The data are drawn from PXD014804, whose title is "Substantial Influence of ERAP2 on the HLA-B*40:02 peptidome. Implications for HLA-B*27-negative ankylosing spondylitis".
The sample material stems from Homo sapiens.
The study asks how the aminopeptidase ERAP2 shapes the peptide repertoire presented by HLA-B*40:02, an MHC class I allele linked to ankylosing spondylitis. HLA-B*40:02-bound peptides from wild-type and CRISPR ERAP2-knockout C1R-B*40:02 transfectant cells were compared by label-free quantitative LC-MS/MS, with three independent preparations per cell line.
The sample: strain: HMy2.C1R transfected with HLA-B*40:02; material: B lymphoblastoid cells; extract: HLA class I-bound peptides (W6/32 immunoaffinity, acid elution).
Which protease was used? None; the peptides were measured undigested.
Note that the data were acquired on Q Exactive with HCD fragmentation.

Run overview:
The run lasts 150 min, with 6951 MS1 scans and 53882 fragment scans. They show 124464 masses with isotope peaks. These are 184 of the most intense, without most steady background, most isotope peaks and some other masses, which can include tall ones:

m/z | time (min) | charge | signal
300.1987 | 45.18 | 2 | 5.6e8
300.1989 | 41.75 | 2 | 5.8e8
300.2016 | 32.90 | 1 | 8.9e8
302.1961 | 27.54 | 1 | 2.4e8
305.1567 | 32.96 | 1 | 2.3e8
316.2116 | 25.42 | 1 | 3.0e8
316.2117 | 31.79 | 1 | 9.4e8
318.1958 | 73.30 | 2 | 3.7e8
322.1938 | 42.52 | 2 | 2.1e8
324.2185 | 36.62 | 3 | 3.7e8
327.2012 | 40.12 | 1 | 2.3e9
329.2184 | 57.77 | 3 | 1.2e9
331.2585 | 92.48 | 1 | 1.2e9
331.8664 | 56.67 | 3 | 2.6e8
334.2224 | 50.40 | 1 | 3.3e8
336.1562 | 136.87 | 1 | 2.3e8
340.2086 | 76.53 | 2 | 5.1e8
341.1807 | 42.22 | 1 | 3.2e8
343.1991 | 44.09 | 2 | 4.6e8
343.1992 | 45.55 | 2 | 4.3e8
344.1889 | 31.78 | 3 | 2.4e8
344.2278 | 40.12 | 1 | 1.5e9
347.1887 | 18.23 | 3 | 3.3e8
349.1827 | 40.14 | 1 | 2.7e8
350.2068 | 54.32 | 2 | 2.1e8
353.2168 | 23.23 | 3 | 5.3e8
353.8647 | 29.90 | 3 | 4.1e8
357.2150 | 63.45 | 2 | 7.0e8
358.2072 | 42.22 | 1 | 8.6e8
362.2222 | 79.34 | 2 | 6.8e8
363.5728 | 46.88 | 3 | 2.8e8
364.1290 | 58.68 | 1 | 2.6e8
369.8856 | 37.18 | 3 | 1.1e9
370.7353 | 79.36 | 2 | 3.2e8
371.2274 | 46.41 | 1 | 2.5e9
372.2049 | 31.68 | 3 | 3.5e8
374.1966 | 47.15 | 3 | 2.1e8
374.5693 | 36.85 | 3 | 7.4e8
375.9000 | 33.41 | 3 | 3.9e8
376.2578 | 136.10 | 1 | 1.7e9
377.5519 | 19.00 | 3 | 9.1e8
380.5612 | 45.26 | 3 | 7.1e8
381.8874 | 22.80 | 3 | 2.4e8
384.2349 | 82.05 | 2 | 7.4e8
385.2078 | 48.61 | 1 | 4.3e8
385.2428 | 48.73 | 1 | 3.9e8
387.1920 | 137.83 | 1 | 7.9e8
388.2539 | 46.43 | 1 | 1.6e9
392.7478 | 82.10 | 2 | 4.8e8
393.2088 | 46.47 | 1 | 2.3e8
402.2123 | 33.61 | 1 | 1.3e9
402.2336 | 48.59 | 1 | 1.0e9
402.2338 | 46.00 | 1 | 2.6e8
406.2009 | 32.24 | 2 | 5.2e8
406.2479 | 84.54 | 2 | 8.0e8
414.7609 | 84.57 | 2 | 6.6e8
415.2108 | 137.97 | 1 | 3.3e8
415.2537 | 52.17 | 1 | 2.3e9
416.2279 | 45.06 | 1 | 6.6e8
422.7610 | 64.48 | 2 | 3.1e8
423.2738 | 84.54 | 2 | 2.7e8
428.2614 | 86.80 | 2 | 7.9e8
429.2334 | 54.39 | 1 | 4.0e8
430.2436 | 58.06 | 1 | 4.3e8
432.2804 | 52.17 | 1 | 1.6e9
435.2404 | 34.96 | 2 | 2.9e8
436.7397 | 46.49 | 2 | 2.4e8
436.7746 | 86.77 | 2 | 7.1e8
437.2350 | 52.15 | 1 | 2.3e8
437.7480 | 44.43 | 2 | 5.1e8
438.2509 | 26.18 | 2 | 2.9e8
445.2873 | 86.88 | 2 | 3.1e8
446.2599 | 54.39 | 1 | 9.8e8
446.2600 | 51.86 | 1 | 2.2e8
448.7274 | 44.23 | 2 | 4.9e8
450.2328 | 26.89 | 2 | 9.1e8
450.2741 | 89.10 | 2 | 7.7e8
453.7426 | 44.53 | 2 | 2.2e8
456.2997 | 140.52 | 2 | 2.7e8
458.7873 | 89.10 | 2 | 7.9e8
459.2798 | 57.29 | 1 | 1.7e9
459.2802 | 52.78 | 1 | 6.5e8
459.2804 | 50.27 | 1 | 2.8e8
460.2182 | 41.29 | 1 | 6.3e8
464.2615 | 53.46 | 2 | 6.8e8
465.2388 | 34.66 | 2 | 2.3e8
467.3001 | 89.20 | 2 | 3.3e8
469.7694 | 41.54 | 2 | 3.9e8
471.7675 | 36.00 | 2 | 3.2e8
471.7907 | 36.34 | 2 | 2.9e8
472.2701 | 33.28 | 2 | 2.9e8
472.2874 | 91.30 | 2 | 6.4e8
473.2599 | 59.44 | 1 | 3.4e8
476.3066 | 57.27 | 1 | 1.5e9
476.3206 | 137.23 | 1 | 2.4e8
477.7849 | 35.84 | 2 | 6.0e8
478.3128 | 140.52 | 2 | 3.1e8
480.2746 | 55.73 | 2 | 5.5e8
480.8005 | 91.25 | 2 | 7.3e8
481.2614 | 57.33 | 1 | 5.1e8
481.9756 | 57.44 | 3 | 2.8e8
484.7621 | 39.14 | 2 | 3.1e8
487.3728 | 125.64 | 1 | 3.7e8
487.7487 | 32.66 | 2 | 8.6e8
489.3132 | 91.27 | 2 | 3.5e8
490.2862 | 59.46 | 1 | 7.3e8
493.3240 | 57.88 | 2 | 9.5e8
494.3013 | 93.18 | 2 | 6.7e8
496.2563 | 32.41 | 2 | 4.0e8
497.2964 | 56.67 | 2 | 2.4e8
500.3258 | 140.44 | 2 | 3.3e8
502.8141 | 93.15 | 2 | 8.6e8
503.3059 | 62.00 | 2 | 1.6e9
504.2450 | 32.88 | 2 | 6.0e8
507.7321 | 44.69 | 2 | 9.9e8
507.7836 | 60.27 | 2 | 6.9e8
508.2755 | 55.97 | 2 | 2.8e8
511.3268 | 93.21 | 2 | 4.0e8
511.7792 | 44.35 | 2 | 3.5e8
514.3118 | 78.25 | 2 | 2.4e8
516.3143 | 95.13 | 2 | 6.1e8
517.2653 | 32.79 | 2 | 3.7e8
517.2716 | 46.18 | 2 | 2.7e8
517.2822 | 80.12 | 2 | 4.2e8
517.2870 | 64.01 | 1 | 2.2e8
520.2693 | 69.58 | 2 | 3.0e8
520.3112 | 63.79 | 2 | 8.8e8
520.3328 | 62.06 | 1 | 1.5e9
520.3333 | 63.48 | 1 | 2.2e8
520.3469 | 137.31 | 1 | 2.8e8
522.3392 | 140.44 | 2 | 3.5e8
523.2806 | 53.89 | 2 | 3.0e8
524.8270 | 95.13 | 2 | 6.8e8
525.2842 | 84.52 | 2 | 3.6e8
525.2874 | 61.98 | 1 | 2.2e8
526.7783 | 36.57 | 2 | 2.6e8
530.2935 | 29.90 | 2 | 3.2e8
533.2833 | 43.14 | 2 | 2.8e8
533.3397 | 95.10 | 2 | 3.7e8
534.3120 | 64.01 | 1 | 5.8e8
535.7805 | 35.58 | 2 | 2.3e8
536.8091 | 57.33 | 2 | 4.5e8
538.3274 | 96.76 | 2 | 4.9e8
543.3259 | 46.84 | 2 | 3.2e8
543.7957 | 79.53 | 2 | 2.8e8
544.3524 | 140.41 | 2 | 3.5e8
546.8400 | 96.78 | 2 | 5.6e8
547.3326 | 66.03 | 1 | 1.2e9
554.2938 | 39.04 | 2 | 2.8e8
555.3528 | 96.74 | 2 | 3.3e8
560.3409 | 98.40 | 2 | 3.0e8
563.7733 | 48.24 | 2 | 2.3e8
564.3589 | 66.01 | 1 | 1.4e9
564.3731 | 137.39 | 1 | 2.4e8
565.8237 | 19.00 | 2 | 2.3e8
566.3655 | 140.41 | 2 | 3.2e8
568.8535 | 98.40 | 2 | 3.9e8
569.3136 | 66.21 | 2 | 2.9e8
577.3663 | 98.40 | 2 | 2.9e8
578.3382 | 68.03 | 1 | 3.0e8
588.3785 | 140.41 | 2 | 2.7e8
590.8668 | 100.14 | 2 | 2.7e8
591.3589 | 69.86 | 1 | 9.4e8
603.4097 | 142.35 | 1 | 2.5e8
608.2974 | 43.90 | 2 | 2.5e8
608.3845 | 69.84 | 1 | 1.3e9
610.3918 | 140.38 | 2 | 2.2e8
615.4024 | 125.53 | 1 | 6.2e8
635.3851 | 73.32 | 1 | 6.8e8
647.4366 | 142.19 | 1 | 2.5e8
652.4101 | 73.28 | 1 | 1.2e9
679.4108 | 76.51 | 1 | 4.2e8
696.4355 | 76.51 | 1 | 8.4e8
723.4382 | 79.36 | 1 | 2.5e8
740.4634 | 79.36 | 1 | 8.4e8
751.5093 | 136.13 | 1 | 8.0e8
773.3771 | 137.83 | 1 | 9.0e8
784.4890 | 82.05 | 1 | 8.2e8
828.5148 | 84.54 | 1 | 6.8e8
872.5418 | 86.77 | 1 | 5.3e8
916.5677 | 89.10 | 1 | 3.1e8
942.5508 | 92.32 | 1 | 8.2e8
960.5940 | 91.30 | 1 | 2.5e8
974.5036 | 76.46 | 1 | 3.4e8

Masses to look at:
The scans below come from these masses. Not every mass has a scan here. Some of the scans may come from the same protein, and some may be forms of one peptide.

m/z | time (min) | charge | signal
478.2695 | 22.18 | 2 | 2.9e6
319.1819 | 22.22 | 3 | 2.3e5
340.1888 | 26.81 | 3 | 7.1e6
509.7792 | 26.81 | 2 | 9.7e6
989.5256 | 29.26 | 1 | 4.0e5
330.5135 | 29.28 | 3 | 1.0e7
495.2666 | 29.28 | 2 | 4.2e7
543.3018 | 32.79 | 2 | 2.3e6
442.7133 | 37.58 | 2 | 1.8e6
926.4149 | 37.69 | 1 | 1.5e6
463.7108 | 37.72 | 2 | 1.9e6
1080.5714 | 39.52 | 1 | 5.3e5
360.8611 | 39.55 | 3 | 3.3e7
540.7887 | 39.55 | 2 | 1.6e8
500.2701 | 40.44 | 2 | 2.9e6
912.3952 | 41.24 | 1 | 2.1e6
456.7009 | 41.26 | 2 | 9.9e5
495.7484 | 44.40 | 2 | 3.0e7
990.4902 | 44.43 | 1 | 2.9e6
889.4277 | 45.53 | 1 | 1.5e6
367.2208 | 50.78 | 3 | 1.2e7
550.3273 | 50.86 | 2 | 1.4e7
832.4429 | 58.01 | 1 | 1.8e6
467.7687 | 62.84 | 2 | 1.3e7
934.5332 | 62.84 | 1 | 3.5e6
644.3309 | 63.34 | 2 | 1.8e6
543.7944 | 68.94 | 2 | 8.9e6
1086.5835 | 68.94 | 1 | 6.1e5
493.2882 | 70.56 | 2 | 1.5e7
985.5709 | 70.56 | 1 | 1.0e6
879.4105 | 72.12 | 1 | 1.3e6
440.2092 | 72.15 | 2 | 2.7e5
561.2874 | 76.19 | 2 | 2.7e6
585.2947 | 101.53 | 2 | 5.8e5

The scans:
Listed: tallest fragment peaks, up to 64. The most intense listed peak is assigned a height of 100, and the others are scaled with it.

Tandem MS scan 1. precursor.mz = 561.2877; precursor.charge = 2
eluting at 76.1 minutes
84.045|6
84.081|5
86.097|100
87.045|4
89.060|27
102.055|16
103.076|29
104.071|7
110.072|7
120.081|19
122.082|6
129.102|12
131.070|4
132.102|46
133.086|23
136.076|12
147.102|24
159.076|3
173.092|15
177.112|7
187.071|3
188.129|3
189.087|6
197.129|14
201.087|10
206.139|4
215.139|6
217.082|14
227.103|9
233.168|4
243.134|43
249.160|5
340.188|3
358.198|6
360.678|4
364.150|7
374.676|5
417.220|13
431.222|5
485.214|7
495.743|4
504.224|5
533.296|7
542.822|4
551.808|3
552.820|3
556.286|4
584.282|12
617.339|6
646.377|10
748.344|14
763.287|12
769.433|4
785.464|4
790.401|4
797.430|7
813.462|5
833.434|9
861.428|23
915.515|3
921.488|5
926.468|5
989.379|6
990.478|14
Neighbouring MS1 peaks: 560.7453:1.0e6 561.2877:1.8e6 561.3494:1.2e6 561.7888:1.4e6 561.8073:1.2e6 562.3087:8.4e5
Fragment assignments: immonium L/I 86.097, y(1) 132.102, y(2)-H2O 243.134, b(7) 861.428, immonium F 120.081, immonium E 102.055, a(2) 173.092, b(6) 748.344, b(8) 990.478, b(2) 201.087, a(7) 833.434, b(7)-CH4SO 797.430, immonium E-H2O 84.045, b(7)²⁺ 431.222, b(8)-CH4SO 926.468, b(4) 504.224, b(6)²⁺ 374.676, y(7) 921.488, b(8)²⁺ 495.743
Possible peptides:
1. AEM(+15.99)RPFIEI (80%)
2. none of these (20%)
From: Methionine synthase (MTR, Q99707), if the peptide is right

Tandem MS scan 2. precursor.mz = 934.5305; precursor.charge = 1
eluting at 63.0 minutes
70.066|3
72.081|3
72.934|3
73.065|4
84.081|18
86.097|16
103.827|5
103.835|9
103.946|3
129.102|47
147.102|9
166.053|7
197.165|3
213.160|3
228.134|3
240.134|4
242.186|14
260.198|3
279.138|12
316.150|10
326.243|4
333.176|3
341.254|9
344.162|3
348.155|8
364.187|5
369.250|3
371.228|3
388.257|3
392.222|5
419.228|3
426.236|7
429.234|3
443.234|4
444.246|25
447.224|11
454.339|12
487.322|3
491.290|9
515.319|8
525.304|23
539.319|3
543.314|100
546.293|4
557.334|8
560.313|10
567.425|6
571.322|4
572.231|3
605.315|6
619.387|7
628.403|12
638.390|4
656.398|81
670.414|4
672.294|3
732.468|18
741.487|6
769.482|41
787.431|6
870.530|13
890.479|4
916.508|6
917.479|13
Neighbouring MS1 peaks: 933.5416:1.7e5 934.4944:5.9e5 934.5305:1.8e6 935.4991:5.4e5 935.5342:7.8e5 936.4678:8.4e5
Fragment assignments: b(5) 543.314, b(6) 656.398, b(7) 769.482, b(4) 444.246, b(5)-H2O 525.304, immonium K-NH3 84.081, y(6) 732.468, immonium L/I 86.097, internal LK 242.186, parent-CH4SO 870.530, y(2) 279.138, internal LKVI 454.339, a(6) 628.403, b(3) 316.150, internal LKV 341.254, y(4) 491.290, a(5) 515.319, b(4)-H2O 426.236, y(5) 619.387, y(1) 166.053, a(7) 741.487, y(3) 392.222, internal VIL 326.243, b(6)-H2O 638.390, immonium V 72.081, internal VI 213.160
Possible peptides:
1. SDLKVILM(+15.99) (99%)
From: ATP-dependent DNA/RNA helicase DHX36 (DHX36, Q9H2U1)

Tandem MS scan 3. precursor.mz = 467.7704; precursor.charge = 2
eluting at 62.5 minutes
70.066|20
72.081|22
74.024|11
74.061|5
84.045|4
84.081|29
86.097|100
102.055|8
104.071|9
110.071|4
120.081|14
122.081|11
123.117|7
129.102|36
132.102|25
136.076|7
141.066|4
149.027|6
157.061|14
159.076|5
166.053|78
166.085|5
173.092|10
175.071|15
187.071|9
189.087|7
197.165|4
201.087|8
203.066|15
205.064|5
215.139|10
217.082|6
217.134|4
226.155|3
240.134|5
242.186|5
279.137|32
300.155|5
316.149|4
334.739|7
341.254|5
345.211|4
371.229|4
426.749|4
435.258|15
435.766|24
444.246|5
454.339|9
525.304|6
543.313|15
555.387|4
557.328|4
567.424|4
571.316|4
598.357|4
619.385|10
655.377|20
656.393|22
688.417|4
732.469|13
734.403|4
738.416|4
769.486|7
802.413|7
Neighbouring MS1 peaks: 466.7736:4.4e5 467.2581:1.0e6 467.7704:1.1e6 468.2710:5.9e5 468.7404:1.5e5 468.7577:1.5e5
Same neutral mass as scan 2, in a different charge state and at about the same time. Recurring here: that scan's b(4), b(5), b(6), b(7), y(1), y(2), y(5) and y(6).
Fragment assignments: immonium L/I 86.097, y(1) 166.053, y(2) 279.137, immonium K-NH3 84.081, parent-CH4SO²⁺ 435.766, immonium V 72.081, b(6) 656.393, b(5) 543.313, b(2) 203.066, a(2) 175.071, y(6) 732.469, y(5) 619.385, y(2)-CH4SO 215.139, internal LKVI 454.339, y(1)-CH4SO 102.055, b(7) 769.486, b(5)-H2O 525.304, internal LK 242.186, b(4) 444.246, internal LKV 341.254, y(5)-CH4SO 555.387, b(3) 316.149
Possible peptides:
1. SDLKVILM(+15.99) (90%)
From: ATP-dependent DNA/RNA helicase DHX36 (DHX36, Q9H2U1)
Looks chimeric with: KELGGLGM(+15.99)L, 2+, precursor 467.26. Ions: y(1) 132.102, b(3) 371.229, b(6) 598.357, b(7) 655.377, b(8) 802.413

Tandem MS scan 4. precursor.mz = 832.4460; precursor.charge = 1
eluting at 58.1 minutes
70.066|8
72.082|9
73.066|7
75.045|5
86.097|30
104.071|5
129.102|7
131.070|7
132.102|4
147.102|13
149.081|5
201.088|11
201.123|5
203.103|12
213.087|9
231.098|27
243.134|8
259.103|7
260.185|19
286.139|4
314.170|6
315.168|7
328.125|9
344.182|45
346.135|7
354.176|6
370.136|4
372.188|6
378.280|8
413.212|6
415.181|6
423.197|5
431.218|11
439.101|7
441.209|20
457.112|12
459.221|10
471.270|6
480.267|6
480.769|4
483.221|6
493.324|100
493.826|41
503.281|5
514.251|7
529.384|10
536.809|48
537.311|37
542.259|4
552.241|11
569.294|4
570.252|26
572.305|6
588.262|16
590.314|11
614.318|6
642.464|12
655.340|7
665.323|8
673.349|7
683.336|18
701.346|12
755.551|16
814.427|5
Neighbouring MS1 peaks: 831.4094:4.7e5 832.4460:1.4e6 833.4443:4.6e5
Fragment assignments: immonium L/I 86.097, b(5)-H2O 570.252, b(4)-H2O 441.209, b(6)-H2O 683.336, b(5) 588.262, b(6) 701.346, b(4) 459.221, a(6) 673.349, b(3) 372.188, parent-H2O 814.427, y(1) 132.102
Possible peptides:
1. KNESEIL (65%)
2. LESGGGSIL (25%)

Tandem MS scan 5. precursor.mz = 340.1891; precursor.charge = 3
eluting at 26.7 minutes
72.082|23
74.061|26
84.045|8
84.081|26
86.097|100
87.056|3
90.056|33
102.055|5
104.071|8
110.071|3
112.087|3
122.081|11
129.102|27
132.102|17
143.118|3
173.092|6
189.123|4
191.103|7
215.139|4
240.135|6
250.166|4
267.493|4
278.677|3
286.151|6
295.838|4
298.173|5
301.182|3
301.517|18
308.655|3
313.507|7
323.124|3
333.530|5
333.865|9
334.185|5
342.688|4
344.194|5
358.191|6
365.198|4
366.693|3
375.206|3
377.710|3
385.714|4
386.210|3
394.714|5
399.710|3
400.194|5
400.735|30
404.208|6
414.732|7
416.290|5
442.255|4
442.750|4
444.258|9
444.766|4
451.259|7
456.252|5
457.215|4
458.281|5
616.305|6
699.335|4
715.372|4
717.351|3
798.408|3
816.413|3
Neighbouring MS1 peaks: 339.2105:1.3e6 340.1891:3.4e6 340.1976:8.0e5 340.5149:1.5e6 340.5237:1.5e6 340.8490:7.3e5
Fragment assignments: immonium L/I 86.097, y(1) 90.056, immonium T 74.061, immonium K-NH3 84.081, immonium V 72.082, immonium E-H2O 84.045, b(7)²⁺ 414.732, y(2) 191.103, b(6)²⁺ 358.191, b(5) 616.305, y(2)-H2O 173.092, b(8)-H2O²⁺ 456.252, parent-H2O³⁺ 334.185, immonium E 102.055, b(6) 715.372, b(5)²⁺ 308.655, immonium R-NH3 112.087
Possible peptides:
1. SERKDVLTA (95%)
From: SUN domain-containing protein 1 (SUN1, O94901)

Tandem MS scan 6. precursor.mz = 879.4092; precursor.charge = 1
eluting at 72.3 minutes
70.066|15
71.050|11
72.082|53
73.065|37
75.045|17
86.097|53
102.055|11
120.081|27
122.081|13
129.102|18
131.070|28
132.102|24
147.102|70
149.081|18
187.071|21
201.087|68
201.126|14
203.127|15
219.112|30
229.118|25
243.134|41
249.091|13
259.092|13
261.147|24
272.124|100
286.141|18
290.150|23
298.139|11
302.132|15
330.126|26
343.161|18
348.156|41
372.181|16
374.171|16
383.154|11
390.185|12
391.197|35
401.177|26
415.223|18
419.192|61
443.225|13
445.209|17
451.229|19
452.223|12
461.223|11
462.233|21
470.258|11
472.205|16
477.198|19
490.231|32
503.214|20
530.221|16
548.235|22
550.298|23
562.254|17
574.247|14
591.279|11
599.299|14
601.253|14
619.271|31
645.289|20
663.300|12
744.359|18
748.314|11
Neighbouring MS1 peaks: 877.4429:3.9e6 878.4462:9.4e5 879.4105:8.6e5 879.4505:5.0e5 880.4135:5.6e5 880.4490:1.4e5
Fragment assignments: b(3) 272.124, b(2) 201.087, b(4) 419.192, immonium L/I 86.097, y(2)-H2O 243.134, internal EAF 348.156, a(4) 391.197, b(5) 490.231, b(6) 619.271, immonium F 120.081, b(4)-H2O 401.177, y(1) 132.102, y(2) 261.147, internal AFA 290.150, a(5) 462.233, internal FAEE 477.198, y(3) 390.185, b(7) 748.314, immonium E 102.055, a(6) 591.279, y(4) 461.223
Possible peptides:
1. AEAFAEEL (99%)
From: Methionine synthase (MTR, Q99707)

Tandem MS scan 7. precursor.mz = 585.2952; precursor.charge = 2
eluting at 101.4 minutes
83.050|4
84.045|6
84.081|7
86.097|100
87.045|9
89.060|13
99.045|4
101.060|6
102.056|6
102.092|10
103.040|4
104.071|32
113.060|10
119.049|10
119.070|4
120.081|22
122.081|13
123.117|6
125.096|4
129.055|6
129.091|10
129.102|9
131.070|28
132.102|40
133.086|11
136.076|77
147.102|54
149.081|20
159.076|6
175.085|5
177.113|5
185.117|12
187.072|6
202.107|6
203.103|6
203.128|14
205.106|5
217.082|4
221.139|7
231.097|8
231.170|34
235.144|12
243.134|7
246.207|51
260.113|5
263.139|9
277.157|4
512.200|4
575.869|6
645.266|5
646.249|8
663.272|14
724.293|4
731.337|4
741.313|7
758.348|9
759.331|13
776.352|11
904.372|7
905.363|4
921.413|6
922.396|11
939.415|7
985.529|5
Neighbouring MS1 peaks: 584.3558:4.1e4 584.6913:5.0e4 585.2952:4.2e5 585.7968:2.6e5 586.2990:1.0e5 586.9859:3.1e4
Fragment assignments: immonium L/I 86.097, immonium Y 136.076, y(1) 132.102, y(2) 231.170, immonium F 120.081, b(6) 663.272, b(7)-NH3 759.331, internal YV-CO 235.144, b(8)-NH3 922.396, b(7) 776.352, internal YV 263.139, b(7)-H2O 758.348, b(6)-NH3 646.249, b(2) 231.097, b(8) 939.415, immonium E 102.056, immonium E-H2O 84.045, a(2) 203.103, b(8)-H2O 921.413, b(6)-H2O 645.266
Possible peptides:
1. TENGNFLYVL (95%)
From: BLOC-3 complex member HPS1 (HPS1, Q92902)

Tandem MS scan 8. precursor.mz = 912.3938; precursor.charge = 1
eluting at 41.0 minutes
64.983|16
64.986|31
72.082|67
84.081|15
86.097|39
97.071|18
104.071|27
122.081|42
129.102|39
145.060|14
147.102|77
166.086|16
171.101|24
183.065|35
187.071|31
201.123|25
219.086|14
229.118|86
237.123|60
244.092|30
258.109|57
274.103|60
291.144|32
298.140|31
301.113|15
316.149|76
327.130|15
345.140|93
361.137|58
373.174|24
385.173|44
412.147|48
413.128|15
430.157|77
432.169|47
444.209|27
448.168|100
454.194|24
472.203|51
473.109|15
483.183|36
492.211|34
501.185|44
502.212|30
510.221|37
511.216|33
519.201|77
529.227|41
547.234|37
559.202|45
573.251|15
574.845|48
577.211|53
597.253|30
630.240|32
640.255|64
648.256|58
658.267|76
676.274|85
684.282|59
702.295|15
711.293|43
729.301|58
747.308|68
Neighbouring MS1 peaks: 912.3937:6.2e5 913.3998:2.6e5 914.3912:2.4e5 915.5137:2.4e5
Fragment assignments: internal SGEA 345.140, b(2) 229.118, b(7) 676.274, b(3) 316.149, b(7)-H2O 658.267, b(8) 747.308, immonium V 72.082, y(2) 237.123, internal SGE 274.103, y(7) 684.282, b(8)-H2O 729.301, internal SSGE 361.137, internal GEA 258.109, b(5)-H2O 472.203, b(4)-H2O 385.173, b(6)-H2O 529.227, y(5) 510.221, b(6) 547.234, y(5)-H2O 492.211, y(6) 597.253, a(2) 201.123, y(1) 166.086
Possible peptides:
1. VESSSGEAF (99%)
From: Alpha-2-HS-glycoprotein (AHSG, P12763, Bos taurus), a common contaminant

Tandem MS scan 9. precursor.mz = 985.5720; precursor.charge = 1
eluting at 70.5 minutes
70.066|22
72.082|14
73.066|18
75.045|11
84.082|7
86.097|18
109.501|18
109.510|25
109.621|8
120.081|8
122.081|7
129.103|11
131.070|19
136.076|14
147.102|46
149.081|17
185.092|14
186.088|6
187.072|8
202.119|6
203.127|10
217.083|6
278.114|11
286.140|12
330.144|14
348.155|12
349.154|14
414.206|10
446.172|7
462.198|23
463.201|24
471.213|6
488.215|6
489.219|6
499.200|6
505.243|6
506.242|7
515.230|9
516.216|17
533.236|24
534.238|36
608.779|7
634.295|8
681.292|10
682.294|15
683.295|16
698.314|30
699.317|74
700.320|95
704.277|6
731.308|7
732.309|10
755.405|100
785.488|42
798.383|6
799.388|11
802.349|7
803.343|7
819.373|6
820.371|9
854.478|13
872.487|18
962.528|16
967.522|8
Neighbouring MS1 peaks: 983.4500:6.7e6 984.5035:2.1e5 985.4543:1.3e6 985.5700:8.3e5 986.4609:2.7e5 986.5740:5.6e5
Fragment assignments: b(7) 755.405, y(7) 785.488, immonium L/I 86.097, immonium V 72.082, b(8) 854.478, b(4) 414.206
Possible peptides:
1. AEGRIIDVI (98%)
From: Dipeptidyl peptidase 8 (DPP8, Q6V1X1)

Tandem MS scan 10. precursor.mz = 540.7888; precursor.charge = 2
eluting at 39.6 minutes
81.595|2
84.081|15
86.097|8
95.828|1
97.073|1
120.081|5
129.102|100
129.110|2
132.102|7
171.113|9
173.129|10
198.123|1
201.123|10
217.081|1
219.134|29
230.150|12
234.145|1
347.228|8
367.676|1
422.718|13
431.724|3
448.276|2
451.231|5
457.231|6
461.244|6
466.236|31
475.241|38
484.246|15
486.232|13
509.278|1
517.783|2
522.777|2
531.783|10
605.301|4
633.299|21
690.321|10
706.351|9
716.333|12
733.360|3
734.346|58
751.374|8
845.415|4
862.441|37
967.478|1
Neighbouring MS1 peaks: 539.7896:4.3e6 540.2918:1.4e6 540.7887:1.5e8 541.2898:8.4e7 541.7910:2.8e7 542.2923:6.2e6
Fragment assignments: b(6) 734.346, b(8)²⁺ 475.241, b(7) 862.441, b(8)-H2O²⁺ 466.236, y(2) 219.134, b(5) 633.299, immonium K-NH3 84.081, b(4) 486.232, b(7)-H2O²⁺ 422.718, b(6)-H2O 716.333, internal TK 230.150, parent-H2O²⁺ 531.783, y(2)-H2O 201.123, a(6) 706.351, y(3) 347.228, immonium L/I 86.097, y(1) 132.102, immonium F 120.081, a(5) 605.301, b(7)-NH3 845.415, b(7)²⁺ 431.724, y(4) 448.276, b(6)²⁺ 367.676
Possible peptides:
1. REAEFTKSI (99%)
From: Signal peptidase complex subunit 2 (SPCS2, Q15005)

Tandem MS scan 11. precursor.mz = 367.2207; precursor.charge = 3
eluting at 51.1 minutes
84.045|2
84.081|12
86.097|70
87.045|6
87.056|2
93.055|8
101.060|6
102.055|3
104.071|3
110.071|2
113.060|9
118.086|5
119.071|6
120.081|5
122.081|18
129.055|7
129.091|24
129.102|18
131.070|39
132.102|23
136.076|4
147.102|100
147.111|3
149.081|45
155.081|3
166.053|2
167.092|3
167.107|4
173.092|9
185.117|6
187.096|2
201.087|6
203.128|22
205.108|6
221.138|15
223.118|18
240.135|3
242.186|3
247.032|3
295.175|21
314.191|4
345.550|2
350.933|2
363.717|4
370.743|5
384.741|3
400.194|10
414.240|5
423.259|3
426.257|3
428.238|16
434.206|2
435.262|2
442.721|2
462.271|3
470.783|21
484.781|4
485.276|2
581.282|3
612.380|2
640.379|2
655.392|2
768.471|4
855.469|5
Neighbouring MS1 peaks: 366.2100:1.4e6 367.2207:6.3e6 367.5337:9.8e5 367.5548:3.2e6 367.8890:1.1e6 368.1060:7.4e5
Fragment assignments: immonium L/I 86.097, y(1) 132.102, b(7)²⁺ 428.238, immonium K-NH3 84.081, a(2) 173.092, b(2) 201.087, b(7) 855.469, b(8)²⁺ 484.781, b(6)²⁺ 363.717, immonium E 102.055, immonium E-H2O 84.045
Possible peptides:
1. AEKQLREIL (98%)
From: Kinetochore protein Spc24 (SPC24, Q8NBT2)

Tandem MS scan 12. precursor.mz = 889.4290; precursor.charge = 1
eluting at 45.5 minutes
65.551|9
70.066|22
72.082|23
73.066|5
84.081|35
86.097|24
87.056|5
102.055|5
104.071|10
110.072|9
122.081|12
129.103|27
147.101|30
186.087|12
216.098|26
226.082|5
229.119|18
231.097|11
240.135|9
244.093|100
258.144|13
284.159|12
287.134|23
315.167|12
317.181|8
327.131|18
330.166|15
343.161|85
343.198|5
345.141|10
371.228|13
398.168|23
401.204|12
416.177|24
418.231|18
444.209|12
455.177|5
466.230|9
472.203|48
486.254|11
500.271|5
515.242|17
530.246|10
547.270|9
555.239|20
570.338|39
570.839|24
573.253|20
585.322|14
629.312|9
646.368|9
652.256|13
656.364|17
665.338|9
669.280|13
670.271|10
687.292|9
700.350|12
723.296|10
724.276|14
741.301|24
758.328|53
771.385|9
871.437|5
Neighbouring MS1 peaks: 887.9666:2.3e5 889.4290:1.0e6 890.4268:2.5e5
Fragment assignments: b(2) 244.093, b(3) 343.161, b(7) 758.328, b(4) 472.203, a(2) 216.098, b(7)-NH3 741.301, internal ETNA 416.177, immonium L/I 86.097, immonium V 72.082, internal TNA 287.134, b(5) 573.253, b(5)-H2O 555.239, internal EV 229.119, internal ETN-H2O 327.131, y(4) 418.231, internal VET 330.166, b(6)-H2O 669.280, a(4) 444.209, internal NA 186.087, a(3) 315.167, y(4)-NH3 401.204, internal ET 231.097, y(5)-NH3 530.246, b(6)-NH3 670.271, internal ETN 345.141, y(6)-NH3 629.312, b(6) 687.292, y(5) 547.270, y(3) 317.181, b(4)-NH3 455.177, a(1) 87.056, immonium E 102.055
Possible peptides:
1. NEVETNAL (99%)
From: Claspin (CLSPN, Q9HAW4)

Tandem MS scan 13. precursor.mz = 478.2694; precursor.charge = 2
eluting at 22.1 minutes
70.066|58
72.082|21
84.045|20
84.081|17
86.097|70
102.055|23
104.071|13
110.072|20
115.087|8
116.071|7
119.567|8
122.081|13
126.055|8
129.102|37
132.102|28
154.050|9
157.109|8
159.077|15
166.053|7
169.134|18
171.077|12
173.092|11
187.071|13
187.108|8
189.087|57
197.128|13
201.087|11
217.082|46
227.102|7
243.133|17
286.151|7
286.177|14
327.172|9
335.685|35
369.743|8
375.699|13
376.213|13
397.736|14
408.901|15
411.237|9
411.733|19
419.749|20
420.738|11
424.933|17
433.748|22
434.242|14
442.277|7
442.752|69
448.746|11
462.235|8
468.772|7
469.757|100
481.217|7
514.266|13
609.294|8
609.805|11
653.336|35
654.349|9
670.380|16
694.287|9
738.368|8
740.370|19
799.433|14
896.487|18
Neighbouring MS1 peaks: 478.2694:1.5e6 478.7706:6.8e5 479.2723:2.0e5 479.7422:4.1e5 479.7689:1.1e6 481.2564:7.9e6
Fragment assignments: parent-NH3²⁺ 469.757, immonium P 70.066, b(5)²⁺ 335.685, b(5)-NH3 653.336, immonium E 102.055, b(7)²⁺ 433.748, immonium V 72.082, immonium E-H2O 84.045, y(6) 670.380, y(3) 286.177, y(7) 799.433, b(4) 514.266, b(6)-NH3²⁺ 375.699, b(5)-NH3²⁺ 327.172, b(2) 286.151, y(4) 442.277
Possible peptides:
1. REVERPVA (99%)
From: Mediator of DNA damage checkpoint protein 1 (MDC1, Q14676)

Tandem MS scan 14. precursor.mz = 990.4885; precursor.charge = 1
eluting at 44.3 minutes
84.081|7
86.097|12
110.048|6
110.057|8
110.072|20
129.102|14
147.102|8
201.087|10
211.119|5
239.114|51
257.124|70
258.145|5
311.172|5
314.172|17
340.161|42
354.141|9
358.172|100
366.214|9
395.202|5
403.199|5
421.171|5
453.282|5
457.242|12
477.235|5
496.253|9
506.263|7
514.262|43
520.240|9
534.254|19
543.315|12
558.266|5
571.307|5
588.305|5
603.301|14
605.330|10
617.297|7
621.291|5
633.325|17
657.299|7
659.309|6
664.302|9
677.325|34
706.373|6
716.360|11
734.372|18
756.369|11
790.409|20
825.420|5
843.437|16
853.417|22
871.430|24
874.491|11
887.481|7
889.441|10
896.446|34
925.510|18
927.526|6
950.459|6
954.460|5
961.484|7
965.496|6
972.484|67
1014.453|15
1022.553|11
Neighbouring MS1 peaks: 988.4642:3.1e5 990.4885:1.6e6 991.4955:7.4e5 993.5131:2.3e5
Fragment assignments: y(3) 358.172, y(2) 257.124, parent-H2O 972.484, y(2)-H2O 239.114, y(5) 514.262, y(3)-H2O 340.161, y(6) 677.325, b(8) 871.430, b(8)-H2O 853.417, y(7) 790.409, immonium H 110.072, b(5) 534.254, b(7) 734.372, b(6) 633.325, b(3) 314.172, a(8) 843.437, immonium L/I 86.097, y(4) 457.242, b(7)-H2O 716.360, a(6) 605.330, b(2) 201.087, y(5)-H2O 496.253, a(5) 506.263, y(6)-H2O 659.309, a(7) 706.373, internal GVTH 395.202, b(4) 477.235, internal GVT 258.145
Possible peptides:
1. AEIYGVTHT (99%)
From: Pre-mRNA-splicing factor SYF1 (XAB2, Q9HCS7)

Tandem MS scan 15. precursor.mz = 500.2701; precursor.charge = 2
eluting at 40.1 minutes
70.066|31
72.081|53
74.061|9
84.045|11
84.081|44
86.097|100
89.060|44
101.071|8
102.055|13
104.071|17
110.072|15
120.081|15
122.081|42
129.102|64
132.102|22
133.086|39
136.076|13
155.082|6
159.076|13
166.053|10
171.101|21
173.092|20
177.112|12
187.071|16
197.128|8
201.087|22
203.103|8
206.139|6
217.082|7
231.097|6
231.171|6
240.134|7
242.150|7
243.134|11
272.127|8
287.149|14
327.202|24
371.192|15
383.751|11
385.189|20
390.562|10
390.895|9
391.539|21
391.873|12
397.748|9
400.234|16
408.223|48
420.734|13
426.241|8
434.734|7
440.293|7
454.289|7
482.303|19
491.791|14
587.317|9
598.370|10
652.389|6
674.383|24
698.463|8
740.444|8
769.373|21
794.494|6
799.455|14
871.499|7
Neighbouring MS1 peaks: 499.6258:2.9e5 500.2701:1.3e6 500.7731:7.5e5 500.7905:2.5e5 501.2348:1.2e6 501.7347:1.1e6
Fragment assignments: immonium L/I 86.097, immonium V 72.081, y(1) 132.102, b(2) 201.087, b(6) 769.373, a(2) 173.092, b(6)²⁺ 385.189, y(6)²⁺ 400.234, immonium F 120.081, immonium H 110.072, y(6) 799.455, immonium E 102.055, immonium E-H2O 84.045, immonium Q 101.071, y(2) 231.171, y(5) 652.389
Possible peptides:
1. AEFQRHVL (50%)
2. none of these (50%)
From: Treslin (TICRR, Q7Z2Z1), if the peptide is right

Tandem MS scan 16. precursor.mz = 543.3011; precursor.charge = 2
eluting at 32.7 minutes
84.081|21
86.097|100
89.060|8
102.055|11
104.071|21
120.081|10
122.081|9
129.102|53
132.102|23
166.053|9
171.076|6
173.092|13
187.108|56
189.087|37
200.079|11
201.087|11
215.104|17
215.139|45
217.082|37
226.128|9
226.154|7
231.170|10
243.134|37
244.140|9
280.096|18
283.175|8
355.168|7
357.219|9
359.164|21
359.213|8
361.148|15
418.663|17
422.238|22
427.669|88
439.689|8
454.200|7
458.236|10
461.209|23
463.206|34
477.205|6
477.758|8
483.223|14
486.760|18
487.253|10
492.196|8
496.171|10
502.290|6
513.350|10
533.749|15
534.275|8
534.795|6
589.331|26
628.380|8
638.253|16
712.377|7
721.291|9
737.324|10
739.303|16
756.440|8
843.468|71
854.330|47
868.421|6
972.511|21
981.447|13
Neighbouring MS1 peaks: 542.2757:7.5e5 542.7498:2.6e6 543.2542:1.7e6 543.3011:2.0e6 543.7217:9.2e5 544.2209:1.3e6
Fragment assignments: immonium L/I 86.097, y(7) 843.468, a(2) 215.139, b(2) 243.134, y(1) 132.102, y(7)²⁺ 422.238, immonium K-NH3 84.081, y(8) 972.511, y(8)²⁺ 486.760, immonium E 102.055, y(4) 513.350, y(5) 628.380, b(8)²⁺ 477.758, y(6) 756.440
Possible peptides:
1. IESQDRPKL (99%)
From: Dipeptidyl peptidase 8 (DPP8, Q6V1X1)

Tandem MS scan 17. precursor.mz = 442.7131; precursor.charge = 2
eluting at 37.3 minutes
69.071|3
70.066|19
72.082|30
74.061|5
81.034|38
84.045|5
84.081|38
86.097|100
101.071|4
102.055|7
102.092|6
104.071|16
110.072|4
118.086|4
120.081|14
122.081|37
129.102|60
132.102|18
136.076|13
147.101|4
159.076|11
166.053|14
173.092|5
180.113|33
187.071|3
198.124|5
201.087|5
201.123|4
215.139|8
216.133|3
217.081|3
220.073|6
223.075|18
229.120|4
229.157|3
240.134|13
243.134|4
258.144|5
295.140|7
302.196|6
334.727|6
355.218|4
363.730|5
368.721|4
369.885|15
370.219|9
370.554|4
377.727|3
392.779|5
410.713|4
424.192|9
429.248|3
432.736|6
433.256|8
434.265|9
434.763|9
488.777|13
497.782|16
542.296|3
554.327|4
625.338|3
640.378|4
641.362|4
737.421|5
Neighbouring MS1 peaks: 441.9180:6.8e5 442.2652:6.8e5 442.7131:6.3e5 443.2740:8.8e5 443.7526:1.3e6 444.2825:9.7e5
Fragment assignments: immonium K-NH3 84.081, immonium V 72.082, y(2) 223.075, y(1) 166.053, immonium F 120.081, b(2)-H2O 240.134, y(2)-CH4SO 159.076, immonium E 102.055, immonium T 74.061, immonium E-H2O 84.045, b(2) 258.144, parent-CH4SO²⁺ 410.713
Possible peptides:
1. KETVGFGM(+15.99) (90%)
From: Ragulator complex protein LAMTOR2 (LAMTOR2, Q9Y2Q5)

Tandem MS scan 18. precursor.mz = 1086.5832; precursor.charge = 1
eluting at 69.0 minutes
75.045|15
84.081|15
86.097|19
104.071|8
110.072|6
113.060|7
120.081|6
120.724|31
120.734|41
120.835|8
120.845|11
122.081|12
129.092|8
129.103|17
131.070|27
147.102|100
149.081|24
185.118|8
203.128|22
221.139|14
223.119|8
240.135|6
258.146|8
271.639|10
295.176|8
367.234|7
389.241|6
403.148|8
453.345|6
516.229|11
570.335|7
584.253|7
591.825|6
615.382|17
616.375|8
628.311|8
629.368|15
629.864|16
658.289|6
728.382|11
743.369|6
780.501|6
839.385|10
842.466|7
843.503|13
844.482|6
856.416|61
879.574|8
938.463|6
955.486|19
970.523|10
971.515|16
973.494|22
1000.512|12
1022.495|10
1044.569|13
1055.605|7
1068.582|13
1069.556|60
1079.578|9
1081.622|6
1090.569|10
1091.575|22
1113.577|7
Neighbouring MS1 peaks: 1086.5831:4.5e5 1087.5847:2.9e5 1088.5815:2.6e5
Fragment assignments: b(7) 856.416, parent-NH3 1069.556, b(8) 955.486, immonium L/I 86.097, y(5) 615.382, y(7) 843.503, parent-H2O 1068.582, b(7)-NH3 839.385, b(5) 628.311, b(8)-NH3 938.463
Possible peptides:
1. NEVERLDVL (99%)
From: Dehydrogenase/reductase SDR family member 6 (BDH2, Q9BUT1)

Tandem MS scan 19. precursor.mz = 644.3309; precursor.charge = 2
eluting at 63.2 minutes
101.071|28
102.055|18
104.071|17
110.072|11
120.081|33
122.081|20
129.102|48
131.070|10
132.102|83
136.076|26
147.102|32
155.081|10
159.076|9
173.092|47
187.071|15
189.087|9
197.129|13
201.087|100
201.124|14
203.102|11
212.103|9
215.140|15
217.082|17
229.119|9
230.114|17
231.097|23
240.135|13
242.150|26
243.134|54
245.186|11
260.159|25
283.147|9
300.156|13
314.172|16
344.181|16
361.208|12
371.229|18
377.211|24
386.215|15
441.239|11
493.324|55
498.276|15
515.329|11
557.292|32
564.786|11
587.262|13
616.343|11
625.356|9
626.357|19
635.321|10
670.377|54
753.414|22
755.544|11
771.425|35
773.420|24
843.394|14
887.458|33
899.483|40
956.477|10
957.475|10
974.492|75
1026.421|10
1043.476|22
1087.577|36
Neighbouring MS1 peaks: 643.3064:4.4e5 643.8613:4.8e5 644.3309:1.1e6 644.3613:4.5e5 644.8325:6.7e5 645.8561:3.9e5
Fragment assignments: b(2) 201.087, y(1) 132.102, y(8) 974.492, a(2) 173.092, y(9) 1087.577, y(7) 887.458, y(6) 773.420, b(9) 1043.476, y(5)-H2O 626.357, immonium E 102.055, b(3) 314.172, y(2) 245.186, y(4) 515.329, y(8)-H2O iso1 957.475, parent-H2O²⁺ 635.321, y(8)-H2O 956.477
Possible peptides:
1. AELSNEERNLL (99%)
From: 14-3-3 protein theta (YWHAQ, P27348) (or a close relative)

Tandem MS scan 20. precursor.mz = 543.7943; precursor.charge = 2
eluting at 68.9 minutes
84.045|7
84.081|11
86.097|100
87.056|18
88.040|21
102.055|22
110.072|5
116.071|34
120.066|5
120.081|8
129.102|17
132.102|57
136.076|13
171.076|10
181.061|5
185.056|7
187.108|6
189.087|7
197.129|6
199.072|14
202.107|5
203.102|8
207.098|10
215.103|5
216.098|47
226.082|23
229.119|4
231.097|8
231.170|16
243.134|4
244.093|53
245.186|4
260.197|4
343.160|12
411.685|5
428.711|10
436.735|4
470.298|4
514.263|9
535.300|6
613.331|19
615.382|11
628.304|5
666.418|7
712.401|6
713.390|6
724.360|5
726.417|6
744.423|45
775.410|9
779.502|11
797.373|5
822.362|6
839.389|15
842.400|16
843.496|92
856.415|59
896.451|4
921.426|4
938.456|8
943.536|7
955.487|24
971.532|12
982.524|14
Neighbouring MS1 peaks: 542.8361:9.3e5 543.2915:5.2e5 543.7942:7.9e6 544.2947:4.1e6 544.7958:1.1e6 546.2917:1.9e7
Same neutral mass as scan 18, in a different charge state and at about the same time. The peaks in common include scan 18's b(5), b(7), b(8), y(5) and y(7).
Fragment assignments: immonium L/I 86.097, y(7) 843.496, b(7) 856.415, y(1) 132.102, b(2) 244.093, a(2) 216.098, y(6) 744.423, b(8) 955.487, b(2)-H2O 226.082, immonium E 102.055, immonium D 88.040, a(1) 87.056, y(2) 231.170, b(7)-NH3 839.389, b(3) 343.160, y(5) 615.382, b(7)²⁺ 428.711, internal EVER 514.263, b(8)-NH3 938.456, immonium E-H2O 84.045, internal DV-CO 187.108, y(6)-H2O 726.417, b(6)-NH3 724.360, b(5) 628.304, internal DV 215.103, internal EV 229.119
Possible peptides:
1. NEVERLDVL (99%)
From: Dehydrogenase/reductase SDR family member 6 (BDH2, Q9BUT1)

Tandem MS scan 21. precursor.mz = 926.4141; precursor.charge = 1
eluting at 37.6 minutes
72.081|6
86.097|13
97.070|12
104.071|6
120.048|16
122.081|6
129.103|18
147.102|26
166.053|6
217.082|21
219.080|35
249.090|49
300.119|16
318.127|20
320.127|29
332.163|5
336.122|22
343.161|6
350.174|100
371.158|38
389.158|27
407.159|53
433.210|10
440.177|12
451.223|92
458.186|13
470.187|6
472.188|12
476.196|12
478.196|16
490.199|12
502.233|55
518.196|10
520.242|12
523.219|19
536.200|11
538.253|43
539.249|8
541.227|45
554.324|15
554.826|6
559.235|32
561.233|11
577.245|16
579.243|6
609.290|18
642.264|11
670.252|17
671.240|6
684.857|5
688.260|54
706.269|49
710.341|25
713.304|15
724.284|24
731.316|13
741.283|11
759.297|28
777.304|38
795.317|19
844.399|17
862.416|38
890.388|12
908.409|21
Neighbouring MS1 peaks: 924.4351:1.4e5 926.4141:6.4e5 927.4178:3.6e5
Fragment assignments: y(3) 350.174, y(4) 451.223, internal ASTM(+15.99) 407.159, internal TM(+15.99) 249.090, b(7)-H2O 706.269, y(5) 538.253, b(8)-H2O 777.304, b(4)-H2O 371.158, parent-CH4SO 862.416, internal M(+15.99)A 219.080, b(6)-H2O 559.235, internal TM(+15.99)A 320.127, y(7) 710.341, b(7) 724.284, internal STM(+15.99) 336.122, parent-H2O 908.409, b(2) 217.082, b(3) 318.127, b(8) 795.317, y(6) 609.290, b(6) 577.245, immonium L/I 86.097, b(5)-H2O 458.186, b(8)-CH4SO 731.316, b(5) 476.196, y(5)-H2O 520.242, y(4)-H2O 433.210, y(3)-H2O 332.163
Possible peptides:
1. SETASTM(+15.99)AL (99%)
From: E3 ubiquitin-protein ligase RNF19A (RNF19A, Q9NV58)

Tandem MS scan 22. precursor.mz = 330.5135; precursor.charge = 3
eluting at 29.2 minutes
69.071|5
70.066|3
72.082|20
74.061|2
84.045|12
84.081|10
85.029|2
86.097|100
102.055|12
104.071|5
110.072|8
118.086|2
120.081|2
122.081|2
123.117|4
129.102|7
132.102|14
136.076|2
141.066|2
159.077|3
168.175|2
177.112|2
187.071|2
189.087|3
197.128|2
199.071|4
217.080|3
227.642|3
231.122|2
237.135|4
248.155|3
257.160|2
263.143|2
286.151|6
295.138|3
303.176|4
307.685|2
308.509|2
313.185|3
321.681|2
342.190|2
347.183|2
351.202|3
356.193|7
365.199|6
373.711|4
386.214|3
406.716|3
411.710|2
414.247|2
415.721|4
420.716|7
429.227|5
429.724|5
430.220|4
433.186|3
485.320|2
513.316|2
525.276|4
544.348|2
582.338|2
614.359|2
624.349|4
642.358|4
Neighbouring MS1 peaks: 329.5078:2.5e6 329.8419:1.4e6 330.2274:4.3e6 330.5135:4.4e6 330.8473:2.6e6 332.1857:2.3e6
Fragment assignments: immonium L/I 86.097, immonium V 72.082, y(1) 132.102, immonium E 102.055, immonium E-H2O 84.045, immonium K-NH3 84.081, b(6)-H2O²⁺ 356.193, b(7)-H2O²⁺ 420.716, b(6)²⁺ 365.199, b(2) 286.151, b(7)²⁺ 429.724, b(5) 642.358, internal ES-H2O 199.071, b(5)-H2O 624.349, b(4)-H2O²⁺ 248.155, internal ES 217.080, internal ES-CO 189.087, b(4) 513.316, b(5)²⁺ 321.681, b(3) 414.247, b(4)²⁺ 257.160, a(4) 485.320, a(5) 614.359
Possible peptides:
1. REKVESEL (99%)
From: 14-3-3 protein theta (YWHAQ, P27348) (or a close relative)

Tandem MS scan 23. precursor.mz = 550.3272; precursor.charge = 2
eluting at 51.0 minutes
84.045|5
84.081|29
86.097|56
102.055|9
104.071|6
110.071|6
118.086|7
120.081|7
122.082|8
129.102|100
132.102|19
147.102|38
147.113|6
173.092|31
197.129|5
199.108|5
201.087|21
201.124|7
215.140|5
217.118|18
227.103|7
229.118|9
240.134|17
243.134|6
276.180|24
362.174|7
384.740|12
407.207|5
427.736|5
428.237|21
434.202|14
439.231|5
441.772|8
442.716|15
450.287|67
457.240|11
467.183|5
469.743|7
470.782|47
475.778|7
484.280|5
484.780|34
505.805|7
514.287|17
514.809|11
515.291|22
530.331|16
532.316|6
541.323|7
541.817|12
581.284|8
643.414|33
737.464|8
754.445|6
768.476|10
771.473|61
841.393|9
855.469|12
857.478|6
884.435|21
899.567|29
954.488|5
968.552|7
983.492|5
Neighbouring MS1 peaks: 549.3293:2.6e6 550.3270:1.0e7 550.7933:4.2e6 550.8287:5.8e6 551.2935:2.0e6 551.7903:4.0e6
Same neutral mass as scan 11, at another charge and at about the same time. Recurring here: that scan's b(2), b(7), b(7)²⁺, b(8)²⁺ and y(1).
Fragment assignments: y(7)²⁺ 450.287, y(6) 771.473, immonium L/I 86.097, b(8)²⁺ 484.780, y(5) 643.414, a(2) 173.092, y(7) 899.567, immonium K-NH3 84.081, b(2) 201.087, b(7)²⁺ 428.237, y(1) 132.102, y(4) 530.331, b(7) 855.469, parent-NH3²⁺ 541.817, b(4) 457.240, y(8)²⁺ 514.809, immonium E 102.055, y(7)-NH3²⁺ 441.772, parent-H2O²⁺ 541.323, b(8) 968.552, y(8)-H2O²⁺ 505.805, b(8)-H2O²⁺ 475.778, internal EI 243.134, y(6)-NH3 754.445, internal EI-CO 215.140, b(4)-H2O 439.231, immonium E-H2O 84.045
Possible peptides:
1. AEKQLREIL (99%)
From: Kinetochore protein Spc24 (SPC24, Q8NBT2)

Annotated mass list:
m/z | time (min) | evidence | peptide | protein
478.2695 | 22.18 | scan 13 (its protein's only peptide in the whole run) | REVERPVA | MDC1 (rests on one peptide)
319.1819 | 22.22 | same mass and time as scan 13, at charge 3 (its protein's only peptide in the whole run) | REVERPVA | MDC1 (rests on one peptide)
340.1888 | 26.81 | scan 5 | SERKDVLTA | SUN1
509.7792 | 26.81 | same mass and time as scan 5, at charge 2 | SERKDVLTA | SUN1
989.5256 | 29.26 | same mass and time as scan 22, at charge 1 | REKVESEL | YWHAQ (or a close relative)
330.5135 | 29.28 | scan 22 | REKVESEL | YWHAQ (or a close relative)
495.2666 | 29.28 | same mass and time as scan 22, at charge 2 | REKVESEL | YWHAQ (or a close relative)
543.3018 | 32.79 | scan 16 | IESQDRPKL | DPP8
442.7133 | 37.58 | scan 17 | KETVGFGM(+15.99) | LAMTOR2
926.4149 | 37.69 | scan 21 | SETASTM(+15.99)AL | RNF19A
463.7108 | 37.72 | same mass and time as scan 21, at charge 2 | SETASTM(+15.99)AL | RNF19A
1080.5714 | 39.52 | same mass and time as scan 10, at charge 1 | REAEFTKSI | SPCS2
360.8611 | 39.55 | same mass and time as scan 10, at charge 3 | REAEFTKSI | SPCS2
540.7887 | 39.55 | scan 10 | REAEFTKSI | SPCS2
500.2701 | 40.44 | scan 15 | AEFQRHVL (uncertain) | TICRR, if the peptide is right
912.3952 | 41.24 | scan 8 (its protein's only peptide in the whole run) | VESSSGEAF | AHSG of Bos taurus, a contaminant (rests on one peptide)
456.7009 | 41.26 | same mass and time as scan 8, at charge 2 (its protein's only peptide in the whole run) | VESSSGEAF | AHSG of Bos taurus, a contaminant (rests on one peptide)
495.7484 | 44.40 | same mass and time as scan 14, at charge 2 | AEIYGVTHT | XAB2
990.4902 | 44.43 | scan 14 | AEIYGVTHT | XAB2
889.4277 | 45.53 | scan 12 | NEVETNAL | CLSPN
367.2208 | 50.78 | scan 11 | AEKQLREIL | SPC24
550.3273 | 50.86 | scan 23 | AEKQLREIL | SPC24
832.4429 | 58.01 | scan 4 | KNESEIL (uncertain) | -
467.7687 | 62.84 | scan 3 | SDLKVILM(+15.99) | DHX36
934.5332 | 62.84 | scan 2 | SDLKVILM(+15.99) | DHX36
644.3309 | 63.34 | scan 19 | AELSNEERNLL | YWHAQ (or a close relative)
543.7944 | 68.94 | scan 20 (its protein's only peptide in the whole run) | NEVERLDVL | BDH2 (rests on one peptide)
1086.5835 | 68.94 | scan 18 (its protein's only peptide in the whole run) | NEVERLDVL | BDH2 (rests on one peptide)
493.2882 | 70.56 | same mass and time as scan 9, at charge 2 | AEGRIIDVI | DPP8
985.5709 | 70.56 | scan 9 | AEGRIIDVI | DPP8
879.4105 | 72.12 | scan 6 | AEAFAEEL | MTR
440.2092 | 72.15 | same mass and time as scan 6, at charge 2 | AEAFAEEL | MTR
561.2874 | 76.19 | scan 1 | AEM(+15.99)RPFIEI (uncertain) | MTR, if the peptide is right
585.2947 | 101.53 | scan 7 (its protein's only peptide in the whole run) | TENGNFLYVL | HPS1 (rests on one peptide)

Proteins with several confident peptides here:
- Scans 9 and 16: 2 peptides of Dipeptidyl peptidase 8 (DPP8, Q6V1X1). These scans cover residues 40-48 and 352-360 of its 898 residues.
- Scans 19 and 22: 2 peptides of 14-3-3 protein theta (YWHAQ, P27348). These scans cover residues 34-44 and 83-90 of its 245 residues. Each could also come from a close relative.